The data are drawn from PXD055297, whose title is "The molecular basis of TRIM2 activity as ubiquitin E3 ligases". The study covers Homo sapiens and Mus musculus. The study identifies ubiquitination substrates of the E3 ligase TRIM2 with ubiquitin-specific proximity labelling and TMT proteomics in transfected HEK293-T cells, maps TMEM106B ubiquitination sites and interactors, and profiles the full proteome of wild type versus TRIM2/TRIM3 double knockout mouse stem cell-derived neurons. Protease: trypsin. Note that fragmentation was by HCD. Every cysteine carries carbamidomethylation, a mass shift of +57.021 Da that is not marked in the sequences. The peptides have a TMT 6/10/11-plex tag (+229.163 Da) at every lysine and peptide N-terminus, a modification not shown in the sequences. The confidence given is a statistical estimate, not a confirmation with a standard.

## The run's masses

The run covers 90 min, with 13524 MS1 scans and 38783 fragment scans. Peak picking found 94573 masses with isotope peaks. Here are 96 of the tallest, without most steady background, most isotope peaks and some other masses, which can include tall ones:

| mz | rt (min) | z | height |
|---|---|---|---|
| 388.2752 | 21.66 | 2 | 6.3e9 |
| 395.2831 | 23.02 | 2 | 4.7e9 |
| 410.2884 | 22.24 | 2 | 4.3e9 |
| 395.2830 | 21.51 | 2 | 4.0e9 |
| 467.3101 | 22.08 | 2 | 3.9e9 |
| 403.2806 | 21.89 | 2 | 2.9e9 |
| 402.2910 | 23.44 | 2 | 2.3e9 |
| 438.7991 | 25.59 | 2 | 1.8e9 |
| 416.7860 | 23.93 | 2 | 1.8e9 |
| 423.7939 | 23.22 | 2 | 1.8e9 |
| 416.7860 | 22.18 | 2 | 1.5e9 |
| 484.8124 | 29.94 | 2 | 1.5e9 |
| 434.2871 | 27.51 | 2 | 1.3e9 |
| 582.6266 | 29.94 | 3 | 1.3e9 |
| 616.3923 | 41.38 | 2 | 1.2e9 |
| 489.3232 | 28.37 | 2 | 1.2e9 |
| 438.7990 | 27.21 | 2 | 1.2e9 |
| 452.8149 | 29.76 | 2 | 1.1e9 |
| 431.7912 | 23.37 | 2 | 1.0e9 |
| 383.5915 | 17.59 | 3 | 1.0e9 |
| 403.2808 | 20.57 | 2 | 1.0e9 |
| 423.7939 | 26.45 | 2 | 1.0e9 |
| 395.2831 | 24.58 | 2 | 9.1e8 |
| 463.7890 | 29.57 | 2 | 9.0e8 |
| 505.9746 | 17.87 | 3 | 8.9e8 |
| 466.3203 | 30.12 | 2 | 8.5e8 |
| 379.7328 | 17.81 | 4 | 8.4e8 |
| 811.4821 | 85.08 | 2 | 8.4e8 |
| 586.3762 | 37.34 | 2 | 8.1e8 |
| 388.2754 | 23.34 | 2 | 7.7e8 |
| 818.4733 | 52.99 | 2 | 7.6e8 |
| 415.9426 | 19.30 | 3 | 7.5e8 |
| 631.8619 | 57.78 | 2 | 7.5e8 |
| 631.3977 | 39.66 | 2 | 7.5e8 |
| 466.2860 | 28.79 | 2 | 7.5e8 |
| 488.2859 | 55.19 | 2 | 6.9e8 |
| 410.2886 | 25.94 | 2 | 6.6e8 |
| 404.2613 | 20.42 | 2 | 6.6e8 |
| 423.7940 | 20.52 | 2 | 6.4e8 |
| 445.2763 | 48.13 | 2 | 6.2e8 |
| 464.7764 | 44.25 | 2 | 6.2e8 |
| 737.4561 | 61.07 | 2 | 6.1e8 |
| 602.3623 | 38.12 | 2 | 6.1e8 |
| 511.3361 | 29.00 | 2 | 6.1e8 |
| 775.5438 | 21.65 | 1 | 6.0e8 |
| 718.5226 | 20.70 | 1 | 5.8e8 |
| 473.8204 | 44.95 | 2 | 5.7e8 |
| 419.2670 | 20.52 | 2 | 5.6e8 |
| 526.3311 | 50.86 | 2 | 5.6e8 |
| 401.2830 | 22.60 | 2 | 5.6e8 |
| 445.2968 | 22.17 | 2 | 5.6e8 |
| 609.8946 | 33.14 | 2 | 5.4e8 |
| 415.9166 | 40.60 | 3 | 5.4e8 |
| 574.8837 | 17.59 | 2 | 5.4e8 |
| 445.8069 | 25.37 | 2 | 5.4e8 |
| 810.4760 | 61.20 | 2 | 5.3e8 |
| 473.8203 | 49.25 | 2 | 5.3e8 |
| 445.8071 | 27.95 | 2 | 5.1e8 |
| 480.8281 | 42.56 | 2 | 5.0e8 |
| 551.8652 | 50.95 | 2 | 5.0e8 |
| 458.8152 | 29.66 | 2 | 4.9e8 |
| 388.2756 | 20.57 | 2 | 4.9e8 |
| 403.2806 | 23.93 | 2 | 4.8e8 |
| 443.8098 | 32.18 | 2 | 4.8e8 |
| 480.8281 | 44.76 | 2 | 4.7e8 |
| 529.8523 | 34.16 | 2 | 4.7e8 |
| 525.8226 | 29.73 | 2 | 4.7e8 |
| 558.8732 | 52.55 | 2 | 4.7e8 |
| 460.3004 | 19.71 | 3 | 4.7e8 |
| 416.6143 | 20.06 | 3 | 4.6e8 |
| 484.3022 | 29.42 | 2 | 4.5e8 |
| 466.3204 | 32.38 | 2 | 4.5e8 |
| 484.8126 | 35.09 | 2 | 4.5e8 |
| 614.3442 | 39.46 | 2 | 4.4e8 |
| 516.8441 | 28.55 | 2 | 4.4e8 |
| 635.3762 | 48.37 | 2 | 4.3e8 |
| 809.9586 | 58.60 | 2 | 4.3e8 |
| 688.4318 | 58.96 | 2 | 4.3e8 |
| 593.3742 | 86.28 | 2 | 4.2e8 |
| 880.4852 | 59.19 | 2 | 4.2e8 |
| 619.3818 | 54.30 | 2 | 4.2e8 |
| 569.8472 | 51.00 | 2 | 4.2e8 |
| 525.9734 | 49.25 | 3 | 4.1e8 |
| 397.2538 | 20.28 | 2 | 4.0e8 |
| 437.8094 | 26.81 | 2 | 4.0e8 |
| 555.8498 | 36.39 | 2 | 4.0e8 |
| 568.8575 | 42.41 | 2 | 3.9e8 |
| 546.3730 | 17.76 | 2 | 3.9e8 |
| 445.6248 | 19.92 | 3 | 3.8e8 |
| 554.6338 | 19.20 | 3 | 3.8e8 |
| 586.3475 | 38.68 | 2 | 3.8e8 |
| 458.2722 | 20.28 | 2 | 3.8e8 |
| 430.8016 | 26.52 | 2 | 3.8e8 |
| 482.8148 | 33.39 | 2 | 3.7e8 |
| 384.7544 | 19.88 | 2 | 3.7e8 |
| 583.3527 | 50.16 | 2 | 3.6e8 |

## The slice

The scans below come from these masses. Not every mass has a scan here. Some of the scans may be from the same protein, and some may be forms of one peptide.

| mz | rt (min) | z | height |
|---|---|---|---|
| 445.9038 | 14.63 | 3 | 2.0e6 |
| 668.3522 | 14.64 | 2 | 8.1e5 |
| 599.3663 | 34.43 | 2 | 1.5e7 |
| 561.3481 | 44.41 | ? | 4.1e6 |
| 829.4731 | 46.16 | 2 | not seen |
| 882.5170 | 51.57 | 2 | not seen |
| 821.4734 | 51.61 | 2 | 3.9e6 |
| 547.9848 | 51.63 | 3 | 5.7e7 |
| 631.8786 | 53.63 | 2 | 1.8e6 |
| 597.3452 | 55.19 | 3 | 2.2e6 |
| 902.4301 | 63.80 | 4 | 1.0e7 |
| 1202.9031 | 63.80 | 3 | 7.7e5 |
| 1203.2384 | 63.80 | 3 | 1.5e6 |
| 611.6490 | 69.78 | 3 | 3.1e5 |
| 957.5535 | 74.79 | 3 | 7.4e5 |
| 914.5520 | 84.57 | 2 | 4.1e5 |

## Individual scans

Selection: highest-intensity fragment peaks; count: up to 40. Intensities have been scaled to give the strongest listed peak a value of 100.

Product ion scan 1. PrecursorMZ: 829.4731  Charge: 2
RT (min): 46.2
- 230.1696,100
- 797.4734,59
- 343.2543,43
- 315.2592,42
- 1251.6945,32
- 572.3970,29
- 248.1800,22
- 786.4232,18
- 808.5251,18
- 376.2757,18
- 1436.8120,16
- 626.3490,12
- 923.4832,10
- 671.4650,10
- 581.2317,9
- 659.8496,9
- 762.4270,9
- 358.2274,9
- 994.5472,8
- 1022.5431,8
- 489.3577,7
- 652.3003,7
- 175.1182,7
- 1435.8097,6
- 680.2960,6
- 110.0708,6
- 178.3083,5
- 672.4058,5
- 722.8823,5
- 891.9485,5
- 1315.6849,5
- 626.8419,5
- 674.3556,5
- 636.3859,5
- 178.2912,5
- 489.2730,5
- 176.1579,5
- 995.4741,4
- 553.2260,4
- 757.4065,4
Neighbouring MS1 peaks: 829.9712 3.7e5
Peak identities:
376.2757 → y1
489.3577 → y2
636.3859 → y3
1315.6849 → y10
343.2543 → b1
786.4232 → b6
923.4832 → b7
1022.5431 → b8
572.3970 → y3-CH4SO
671.4650 → y4-CH4SO
808.5251 → y5-CH4SO
1251.6945 → y10-CH4SO
315.2592 → a1
994.5472 → a8
797.4734 → p-CH4SO²⁺
581.2317 → int PSGSDH
110.0708 → imm. H
230.1696 → whole tag
First choice: LPSGSDHVM[Oxidation]LK (99%)
From: Neural cell adhesion molecule 1 (Ncam1, P13595)

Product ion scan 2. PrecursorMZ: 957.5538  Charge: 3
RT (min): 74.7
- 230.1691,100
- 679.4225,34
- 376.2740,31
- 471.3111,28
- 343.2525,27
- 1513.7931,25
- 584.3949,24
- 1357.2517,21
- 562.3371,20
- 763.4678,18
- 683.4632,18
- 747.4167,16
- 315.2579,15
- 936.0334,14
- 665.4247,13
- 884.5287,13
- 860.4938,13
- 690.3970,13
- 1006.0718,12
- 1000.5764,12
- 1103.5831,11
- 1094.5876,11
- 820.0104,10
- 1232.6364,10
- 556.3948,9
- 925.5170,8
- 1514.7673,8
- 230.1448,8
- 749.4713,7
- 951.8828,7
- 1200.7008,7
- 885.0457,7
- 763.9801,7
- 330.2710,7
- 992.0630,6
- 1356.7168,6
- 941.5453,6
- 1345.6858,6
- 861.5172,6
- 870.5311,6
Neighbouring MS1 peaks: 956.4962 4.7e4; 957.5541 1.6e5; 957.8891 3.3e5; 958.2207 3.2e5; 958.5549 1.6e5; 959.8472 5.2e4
Peak identities:
376.2740 → y1
562.3371 → y3
690.3970 → y4
747.4167 → y5
860.4938 → y6
1103.5831 → y8
1232.6364 → y9
1513.7931 → y12
936.0334 → y13²⁺
1094.5876 → y16²⁺
343.2525 → b1
471.3111 → b2
584.3949 → b3
683.4632 → b4
1000.5764 → b7
679.4225 → b8²⁺
763.4678 → b10²⁺
820.0104 → b11²⁺
884.5287 → b12²⁺
941.5453 → b13²⁺
1006.0718 → b14²⁺
315.2579 → a1
556.3948 → a3
230.1691 → whole tag
First choice: LQLVSTEKPALENELGQGEK (99%)
From: Myb/SANT-like DNA-binding domain-containing protein 4 (Msantd4, Q91YU3)

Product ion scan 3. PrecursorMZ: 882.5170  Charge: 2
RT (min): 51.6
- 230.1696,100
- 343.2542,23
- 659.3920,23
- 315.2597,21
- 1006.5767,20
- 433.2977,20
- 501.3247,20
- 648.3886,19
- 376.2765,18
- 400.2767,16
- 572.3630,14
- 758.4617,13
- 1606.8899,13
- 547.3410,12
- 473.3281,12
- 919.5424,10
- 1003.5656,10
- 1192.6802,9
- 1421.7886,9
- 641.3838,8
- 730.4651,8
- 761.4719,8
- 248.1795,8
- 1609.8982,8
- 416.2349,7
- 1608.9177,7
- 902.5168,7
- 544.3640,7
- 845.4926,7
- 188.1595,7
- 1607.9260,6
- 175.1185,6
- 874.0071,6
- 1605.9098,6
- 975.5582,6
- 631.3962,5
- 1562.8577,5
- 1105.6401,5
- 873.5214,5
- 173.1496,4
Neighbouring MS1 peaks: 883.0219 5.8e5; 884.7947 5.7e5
Peak identities:
376.2765 → y1
433.2977 → y2
547.3410 → y3
648.3886 → y4
761.4719 → y5
919.5424 → y7
1006.5767 → y8
1105.6401 → y9
1192.6802 → y10
1421.7886 → y13
343.2542 → b1
400.2767 → b2
501.3247 → b3
572.3630 → b4
659.3920 → b5
758.4617 → b6
845.4926 → b7
902.5168 → b8
1003.5656 → b9
641.3838 → b5-H2O
315.2597 → a1
473.3281 → a3
544.3640 → a4
631.3962 → a5
730.4651 → a6
873.5214 → p-H2O²⁺
874.0071 → p-NH3²⁺
230.1696 → whole tag
First choice: LGTASVSGTITNGK (99%)
From: p21-activated protein kinase-interacting protein 1 (Pak1ip1, Q9DCE5)

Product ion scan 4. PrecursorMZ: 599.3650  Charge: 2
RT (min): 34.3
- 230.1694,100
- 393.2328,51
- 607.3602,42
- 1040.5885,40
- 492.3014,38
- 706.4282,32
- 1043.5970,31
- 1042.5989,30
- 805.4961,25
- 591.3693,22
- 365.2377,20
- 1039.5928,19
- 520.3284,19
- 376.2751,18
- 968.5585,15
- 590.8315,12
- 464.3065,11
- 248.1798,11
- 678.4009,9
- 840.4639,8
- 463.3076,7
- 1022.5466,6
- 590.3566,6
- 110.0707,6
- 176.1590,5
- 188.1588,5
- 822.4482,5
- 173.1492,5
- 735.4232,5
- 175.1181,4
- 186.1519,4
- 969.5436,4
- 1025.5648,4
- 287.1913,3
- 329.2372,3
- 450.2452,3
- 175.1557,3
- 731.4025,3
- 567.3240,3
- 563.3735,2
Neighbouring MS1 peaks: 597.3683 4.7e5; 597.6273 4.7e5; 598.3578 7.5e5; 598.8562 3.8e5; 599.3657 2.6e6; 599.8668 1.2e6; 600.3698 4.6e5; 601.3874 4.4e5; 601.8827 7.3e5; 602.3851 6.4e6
Peak identities:
376.2751 → y1
463.3076 → y2
520.3284 → y3
607.3602 → y4
706.4282 → y5
805.4961 → y6
393.2328 → b1
492.3014 → b2
591.3693 → b3
678.4009 → b4
735.4232 → b5
822.4482 → b6
365.2377 → a1
464.3065 → a2
563.3735 → a3
590.3566 → p-H2O²⁺
230.1694 → whole tag
First choice: YVVSGSK (99%)
From: p21-activated protein kinase-interacting protein 1 (Pak1ip1, Q9DCE5)

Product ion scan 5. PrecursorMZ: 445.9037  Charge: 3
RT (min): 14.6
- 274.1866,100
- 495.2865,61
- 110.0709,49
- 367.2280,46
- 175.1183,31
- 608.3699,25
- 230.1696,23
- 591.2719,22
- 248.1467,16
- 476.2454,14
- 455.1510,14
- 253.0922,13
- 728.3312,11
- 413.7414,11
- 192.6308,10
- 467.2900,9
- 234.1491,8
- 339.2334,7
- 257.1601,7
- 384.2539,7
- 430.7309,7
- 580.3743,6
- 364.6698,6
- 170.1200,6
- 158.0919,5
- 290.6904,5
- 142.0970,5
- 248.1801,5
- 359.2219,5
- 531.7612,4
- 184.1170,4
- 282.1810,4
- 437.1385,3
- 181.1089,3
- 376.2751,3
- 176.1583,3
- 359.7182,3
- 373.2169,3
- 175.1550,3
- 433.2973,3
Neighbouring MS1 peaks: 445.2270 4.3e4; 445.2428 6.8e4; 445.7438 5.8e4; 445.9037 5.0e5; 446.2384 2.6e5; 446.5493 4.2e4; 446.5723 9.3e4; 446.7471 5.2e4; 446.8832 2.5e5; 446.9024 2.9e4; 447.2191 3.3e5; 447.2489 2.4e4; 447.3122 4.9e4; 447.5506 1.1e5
Peak identities:
175.1183 → y1
274.1866 → y2
476.2454 → y4
591.2719 → y5
728.3312 → y6
364.6698 → y6²⁺
367.2280 → b1
184.1170 → b1²⁺
495.2865 → b2
248.1467 → b2²⁺
608.3699 → b3
373.2169 → b4²⁺
430.7309 → b5²⁺
531.7612 → b7²⁺
158.0919 → y1-NH3
257.1601 → y2-NH3
339.2334 → a1
467.2900 → a2
580.3743 → a3
253.0922 → int HD
455.1510 → int HDSD
110.0709 → imm. H
230.1696 → whole tag
First choice: HQIHDSDVR (99%)
From: Plexin-A1 (Plxna1, P70206)

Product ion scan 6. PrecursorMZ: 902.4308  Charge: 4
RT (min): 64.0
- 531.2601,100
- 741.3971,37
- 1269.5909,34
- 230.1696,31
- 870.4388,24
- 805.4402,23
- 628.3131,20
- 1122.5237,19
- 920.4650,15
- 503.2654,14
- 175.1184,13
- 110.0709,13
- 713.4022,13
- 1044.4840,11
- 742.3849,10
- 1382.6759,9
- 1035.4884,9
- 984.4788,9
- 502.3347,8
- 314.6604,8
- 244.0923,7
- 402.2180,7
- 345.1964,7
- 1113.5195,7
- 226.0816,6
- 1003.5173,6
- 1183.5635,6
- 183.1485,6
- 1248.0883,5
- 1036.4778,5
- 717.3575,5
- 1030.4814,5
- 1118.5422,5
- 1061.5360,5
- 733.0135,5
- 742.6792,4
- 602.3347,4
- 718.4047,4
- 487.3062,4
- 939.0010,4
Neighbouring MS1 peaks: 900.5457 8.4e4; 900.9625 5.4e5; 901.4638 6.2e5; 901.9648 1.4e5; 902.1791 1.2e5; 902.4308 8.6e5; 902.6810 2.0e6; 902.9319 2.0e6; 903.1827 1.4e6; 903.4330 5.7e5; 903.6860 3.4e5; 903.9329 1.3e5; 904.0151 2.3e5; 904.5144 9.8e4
Peak identities:
175.1184 → y1
502.3347 → y4
718.4047 → y6
805.4402 → y7
920.4650 → y8
1035.4884 → y9
1122.5237 → y10
1269.5909 → y11
1382.6759 → y12
939.0010 → y14²⁺
1003.5173 → y15²⁺
1118.5422 → y17²⁺
345.1964 → b1
402.2180 → b2
531.2601 → b3
628.3131 → b4
741.3971 → b5
870.4388 → b6
984.4788 → b7
1113.5195 → b8
1044.4840 → b14²⁺
503.2654 → a3
713.4022 → a5
226.0816 → int EN-H2O
244.0923 → int EN
487.3062 → int EK
602.3347 → int DEK
717.3575 → int DDEK
110.0709 → imm. H
230.1696 → whole tag
First choice: DGEPIENEEEDDEKHIFSDDSSELTIR (99%)
From: Neural cell adhesion molecule 1 (Ncam1, P13595)

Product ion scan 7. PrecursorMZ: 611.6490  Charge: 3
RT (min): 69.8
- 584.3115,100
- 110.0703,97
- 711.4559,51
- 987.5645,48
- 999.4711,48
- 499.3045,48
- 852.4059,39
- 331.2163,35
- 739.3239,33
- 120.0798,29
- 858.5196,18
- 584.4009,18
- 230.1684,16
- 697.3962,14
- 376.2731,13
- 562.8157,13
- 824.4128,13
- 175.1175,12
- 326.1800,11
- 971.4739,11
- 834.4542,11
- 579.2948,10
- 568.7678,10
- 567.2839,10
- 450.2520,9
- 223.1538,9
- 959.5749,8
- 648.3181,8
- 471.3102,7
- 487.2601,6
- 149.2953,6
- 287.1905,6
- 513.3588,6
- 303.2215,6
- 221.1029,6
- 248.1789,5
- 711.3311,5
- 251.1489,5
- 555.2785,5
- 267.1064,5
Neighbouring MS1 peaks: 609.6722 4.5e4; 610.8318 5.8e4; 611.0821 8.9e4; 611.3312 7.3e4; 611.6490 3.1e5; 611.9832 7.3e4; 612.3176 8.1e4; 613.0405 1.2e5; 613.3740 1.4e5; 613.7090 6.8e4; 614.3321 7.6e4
Peak identities:
175.1175 → y1
487.2601 → y5
584.3115 → y6
697.3962 → y7
834.4542 → y8
287.1905 → b1
450.2520 → b2
579.2948 → b3
739.3239 → b4
852.4059 → b5
999.4711 → b6
568.7678 → b7²⁺
326.1800 → y3-NH3
567.2839 → y6-NH3
711.3311 → a4
824.4128 → a5
971.4739 → a6
223.1538 → int HI-CO
251.1489 → int HI
110.0703 → imm. H
120.0798 → imm. F
230.1684 → whole tag
First choice: GYECLFHIPGSPAR (99%)
From: Plexin-A1 (Plxna1, P70206)

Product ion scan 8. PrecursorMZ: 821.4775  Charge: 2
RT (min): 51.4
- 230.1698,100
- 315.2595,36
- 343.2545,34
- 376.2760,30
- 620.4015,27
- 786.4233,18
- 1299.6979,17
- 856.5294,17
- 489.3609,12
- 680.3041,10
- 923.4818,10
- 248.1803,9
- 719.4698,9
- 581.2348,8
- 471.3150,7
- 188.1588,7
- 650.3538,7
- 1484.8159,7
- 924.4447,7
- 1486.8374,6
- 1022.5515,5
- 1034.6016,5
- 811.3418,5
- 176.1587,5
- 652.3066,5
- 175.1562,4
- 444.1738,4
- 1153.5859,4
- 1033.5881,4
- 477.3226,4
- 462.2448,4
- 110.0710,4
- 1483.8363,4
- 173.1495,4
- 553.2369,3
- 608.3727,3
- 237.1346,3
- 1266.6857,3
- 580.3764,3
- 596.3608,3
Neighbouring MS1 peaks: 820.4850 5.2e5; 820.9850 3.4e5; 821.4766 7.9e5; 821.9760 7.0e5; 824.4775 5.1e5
Relative to scan 1, the neutral mass is about 15.99 Da lighter. Shared peaks include that scan's b1, b6, b7, b8, y1 and y2. Shifted by that mass: that scan's y3 to 620.4015, y10 to 1299.6979.
Peak identities:
376.2760 → y1
489.3609 → y2
620.4015 → y3
719.4698 → y4
856.5294 → y5
1299.6979 → y10
650.3538 → y10²⁺
343.2545 → b1
786.4233 → b6
923.4818 → b7
462.2448 → b7²⁺
1022.5515 → b8
1153.5859 → b9
1266.6857 → b10
315.2595 → a1
237.1346 → int HV
444.1738 → int PSGSD
581.2348 → int PSGSDH
110.0710 → imm. H
230.1698 → whole tag
First choice: LPSGSDHVMLK (99%)
From: Neural cell adhesion molecule 1 (Ncam1, P13595)

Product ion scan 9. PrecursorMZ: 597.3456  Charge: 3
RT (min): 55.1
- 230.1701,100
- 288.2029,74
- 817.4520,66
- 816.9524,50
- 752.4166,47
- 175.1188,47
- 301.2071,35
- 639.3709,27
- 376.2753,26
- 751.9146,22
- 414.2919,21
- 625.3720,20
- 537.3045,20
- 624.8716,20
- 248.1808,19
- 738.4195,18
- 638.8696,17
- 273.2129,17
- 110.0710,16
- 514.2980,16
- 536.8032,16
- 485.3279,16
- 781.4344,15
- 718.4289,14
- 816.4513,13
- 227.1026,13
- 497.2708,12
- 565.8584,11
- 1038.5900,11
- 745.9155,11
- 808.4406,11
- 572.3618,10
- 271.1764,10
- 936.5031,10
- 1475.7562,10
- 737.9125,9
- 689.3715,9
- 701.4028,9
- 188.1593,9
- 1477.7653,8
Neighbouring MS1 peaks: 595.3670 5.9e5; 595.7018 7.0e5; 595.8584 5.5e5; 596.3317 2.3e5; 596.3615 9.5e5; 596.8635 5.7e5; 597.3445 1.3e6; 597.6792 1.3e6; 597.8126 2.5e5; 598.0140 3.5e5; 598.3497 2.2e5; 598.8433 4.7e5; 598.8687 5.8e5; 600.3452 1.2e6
Peak identities:
175.1188 → y1
288.2029 → y2
514.2980 → y4
301.2071 → b1
414.2919 → b2
485.3279 → b3
572.3618 → b4
701.4028 → b5
638.8696 → b7²⁺
751.9146 → b9²⁺
271.1764 → y2-NH3
497.2708 → y4-NH3
536.8032 → y6-NH3²⁺
273.2129 → a1
230.1701 → whole tag
537.3045 → y6-NH3²⁺ isotope
639.3709 → b7²⁺ isotope
First choice: ALASEW[Dioxidation]KPEIR (90%)
From: Neural cell adhesion molecule 1 (Ncam1, P13595)

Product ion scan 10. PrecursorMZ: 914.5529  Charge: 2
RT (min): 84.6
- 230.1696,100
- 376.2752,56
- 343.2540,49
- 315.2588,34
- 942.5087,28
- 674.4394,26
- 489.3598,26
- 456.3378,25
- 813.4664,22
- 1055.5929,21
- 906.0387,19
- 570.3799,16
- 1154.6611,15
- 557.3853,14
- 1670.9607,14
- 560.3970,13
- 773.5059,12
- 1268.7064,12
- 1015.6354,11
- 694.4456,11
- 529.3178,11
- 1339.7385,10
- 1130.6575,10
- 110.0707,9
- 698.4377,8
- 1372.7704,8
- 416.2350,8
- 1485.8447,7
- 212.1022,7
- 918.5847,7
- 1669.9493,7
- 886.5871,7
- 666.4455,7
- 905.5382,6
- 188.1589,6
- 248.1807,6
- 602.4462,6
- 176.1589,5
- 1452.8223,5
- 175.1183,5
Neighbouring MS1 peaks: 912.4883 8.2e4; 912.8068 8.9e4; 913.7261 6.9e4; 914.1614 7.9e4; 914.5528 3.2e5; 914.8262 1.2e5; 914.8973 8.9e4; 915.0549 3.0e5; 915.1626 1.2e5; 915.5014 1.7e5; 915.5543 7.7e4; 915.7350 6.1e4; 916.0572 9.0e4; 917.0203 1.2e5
Peak identities:
376.2752 → y1
489.3598 → y2
560.3970 → y3
674.4394 → y4
773.5059 → y5
886.5871 → y6
1015.6354 → y7
1130.6575 → y8
1372.7704 → y10
1485.8447 → y11
343.2540 → b1
456.3378 → b2
570.3799 → b3
698.4377 → b4
813.4664 → b5
942.5087 → b6
1055.5929 → b7
1154.6611 → b8
1268.7064 → b9
1339.7385 → b10
1452.8223 → b11
315.2588 → a1
905.5382 → p-H2O²⁺
906.0387 → p-NH3²⁺
230.1696 → whole tag
First choice: ILNQDELVNALK (99%)
From: EGF domain-specific O-linked N-acetylglucosamine transferase (Eogt, Q8BYW9)

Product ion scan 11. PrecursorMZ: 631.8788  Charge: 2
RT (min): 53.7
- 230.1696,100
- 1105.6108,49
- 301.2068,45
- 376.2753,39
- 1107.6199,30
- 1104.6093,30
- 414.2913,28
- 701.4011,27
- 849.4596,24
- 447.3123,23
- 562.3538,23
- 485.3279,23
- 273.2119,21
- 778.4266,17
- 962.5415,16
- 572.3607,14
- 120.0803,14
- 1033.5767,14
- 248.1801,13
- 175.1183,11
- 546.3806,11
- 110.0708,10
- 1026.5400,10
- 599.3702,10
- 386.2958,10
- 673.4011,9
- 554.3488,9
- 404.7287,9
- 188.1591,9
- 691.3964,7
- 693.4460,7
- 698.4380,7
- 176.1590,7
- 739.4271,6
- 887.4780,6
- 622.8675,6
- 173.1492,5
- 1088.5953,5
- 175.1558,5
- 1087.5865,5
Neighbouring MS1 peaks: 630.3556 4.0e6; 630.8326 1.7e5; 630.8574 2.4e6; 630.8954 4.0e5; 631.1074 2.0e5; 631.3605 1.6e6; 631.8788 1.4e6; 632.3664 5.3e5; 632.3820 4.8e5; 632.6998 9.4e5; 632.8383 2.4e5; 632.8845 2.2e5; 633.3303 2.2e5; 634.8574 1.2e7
Compared with scan 9, this peptide measures about 527.27 Da lighter. Shared peaks include scan 9's b1, b2, b3, b4 and b5.
Peak identities:
376.2753 → y1
562.3538 → y2
691.3964 → y3
778.4266 → y4
849.4596 → y5
962.5415 → y6
301.2068 → b1
414.2913 → b2
485.3279 → b3
572.3607 → b4
701.4011 → b5
887.4780 → b6
554.3488 → b4-H2O
273.2119 → a1
386.2958 → a2
622.8675 → p-H2O²⁺
230.1696 → whole tag
First choice: ALASEWK (99%)
From: Neural cell adhesion molecule 1 (Ncam1, P13595)

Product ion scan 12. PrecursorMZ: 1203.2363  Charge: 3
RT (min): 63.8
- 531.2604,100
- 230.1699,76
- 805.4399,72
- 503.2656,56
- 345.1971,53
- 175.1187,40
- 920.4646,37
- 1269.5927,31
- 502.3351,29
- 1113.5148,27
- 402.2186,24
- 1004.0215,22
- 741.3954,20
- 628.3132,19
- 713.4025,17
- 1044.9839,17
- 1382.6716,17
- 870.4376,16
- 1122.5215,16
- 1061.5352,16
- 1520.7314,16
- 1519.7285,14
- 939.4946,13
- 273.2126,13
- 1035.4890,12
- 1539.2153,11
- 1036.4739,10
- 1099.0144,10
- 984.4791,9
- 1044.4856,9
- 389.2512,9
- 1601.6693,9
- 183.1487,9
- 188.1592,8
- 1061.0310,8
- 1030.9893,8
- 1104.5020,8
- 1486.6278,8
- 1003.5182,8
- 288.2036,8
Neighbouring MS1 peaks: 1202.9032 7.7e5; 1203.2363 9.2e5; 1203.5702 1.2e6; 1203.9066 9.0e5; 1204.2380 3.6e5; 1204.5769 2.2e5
Peak identities:
175.1187 → y1
288.2036 → y2
389.2512 → y3
502.3351 → y4
805.4399 → y7
920.4646 → y8
1035.4890 → y9
1122.5215 → y10
1269.5927 → y11
1382.6716 → y12
1519.7285 → y13
1003.5182 → y15²⁺
1061.0310 → y16²⁺
345.1971 → b1
402.2186 → b2
531.2604 → b3
628.3132 → b4
741.3954 → b5
870.4376 → b6
984.4791 → b7
1113.5148 → b8
1486.6278 → b11
1601.6693 → b12
1044.4856 → b14²⁺
1104.5020 → y10-H2O
503.2656 → a3
713.4025 → a5
230.1699 → whole tag
1004.0215 → y15²⁺ isotope
1044.9839 → b14²⁺ isotope
1061.5352 → y16²⁺ isotope
1520.7314 → y13 isotope
First choice: DGEPIENEEEDDEKHIFSDDSSELTIR at M+1 (80%); else something else (20%)
From: Neural cell adhesion molecule 1 (Ncam1, P13595), if the peptide is right

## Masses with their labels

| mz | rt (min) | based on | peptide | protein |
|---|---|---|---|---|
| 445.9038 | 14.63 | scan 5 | HQIHDSDVR | Plxna1 |
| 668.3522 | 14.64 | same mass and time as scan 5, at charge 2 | HQIHDSDVR | Plxna1 |
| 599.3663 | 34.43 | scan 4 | YVVSGSK | Pak1ip1 |
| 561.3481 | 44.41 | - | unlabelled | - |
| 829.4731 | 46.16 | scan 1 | LPSGSDHVM[Oxidation]LK | Ncam1 |
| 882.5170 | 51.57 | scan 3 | LGTASVSGTITNGK | Pak1ip1 |
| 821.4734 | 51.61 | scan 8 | LPSGSDHVMLK | Ncam1 |
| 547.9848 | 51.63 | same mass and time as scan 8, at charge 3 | LPSGSDHVMLK | Ncam1 |
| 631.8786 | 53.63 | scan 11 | ALASEWK | Ncam1 |
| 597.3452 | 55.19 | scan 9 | ALASEW[Dioxidation]KPEIR | Ncam1 |
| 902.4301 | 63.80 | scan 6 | DGEPIENEEEDDEKHIFSDDSSELTIR | Ncam1 |
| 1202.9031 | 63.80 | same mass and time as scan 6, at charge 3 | DGEPIENEEEDDEKHIFSDDSSELTIR | Ncam1 |
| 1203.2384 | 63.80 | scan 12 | DGEPIENEEEDDEKHIFSDDSSELTIR at M+1 (uncertain) | Ncam1, if the peptide is right |
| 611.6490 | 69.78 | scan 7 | GYECLFHIPGSPAR | Plxna1 |
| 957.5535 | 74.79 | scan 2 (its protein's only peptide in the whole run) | LQLVSTEKPALENELGQGEK | Msantd4 (rests on one peptide) |
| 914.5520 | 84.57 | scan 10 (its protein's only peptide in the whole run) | ILNQDELVNALK | Eogt (rests on one peptide) |

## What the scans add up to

- Scans 1, 6, 8, 9 and 11: 4 peptides of Neural cell adhesion molecule 1 (Ncam1, P13595). These scans cover residues 250-276 and 641-662 of its 1115 residues. Scan 12 may belong here too.
- Scans 3 and 4: 2 peptides of p21-activated protein kinase-interacting protein 1 (Pak1ip1, Q9DCE5). These scans cover residues 54-60 and 192-205 of its 382 residues.
- Scans 5 and 7: 2 peptides of Plexin-A1 (Plxna1, P70206). These scans cover residues 739-752 and 1727-1735 of its 1894 residues.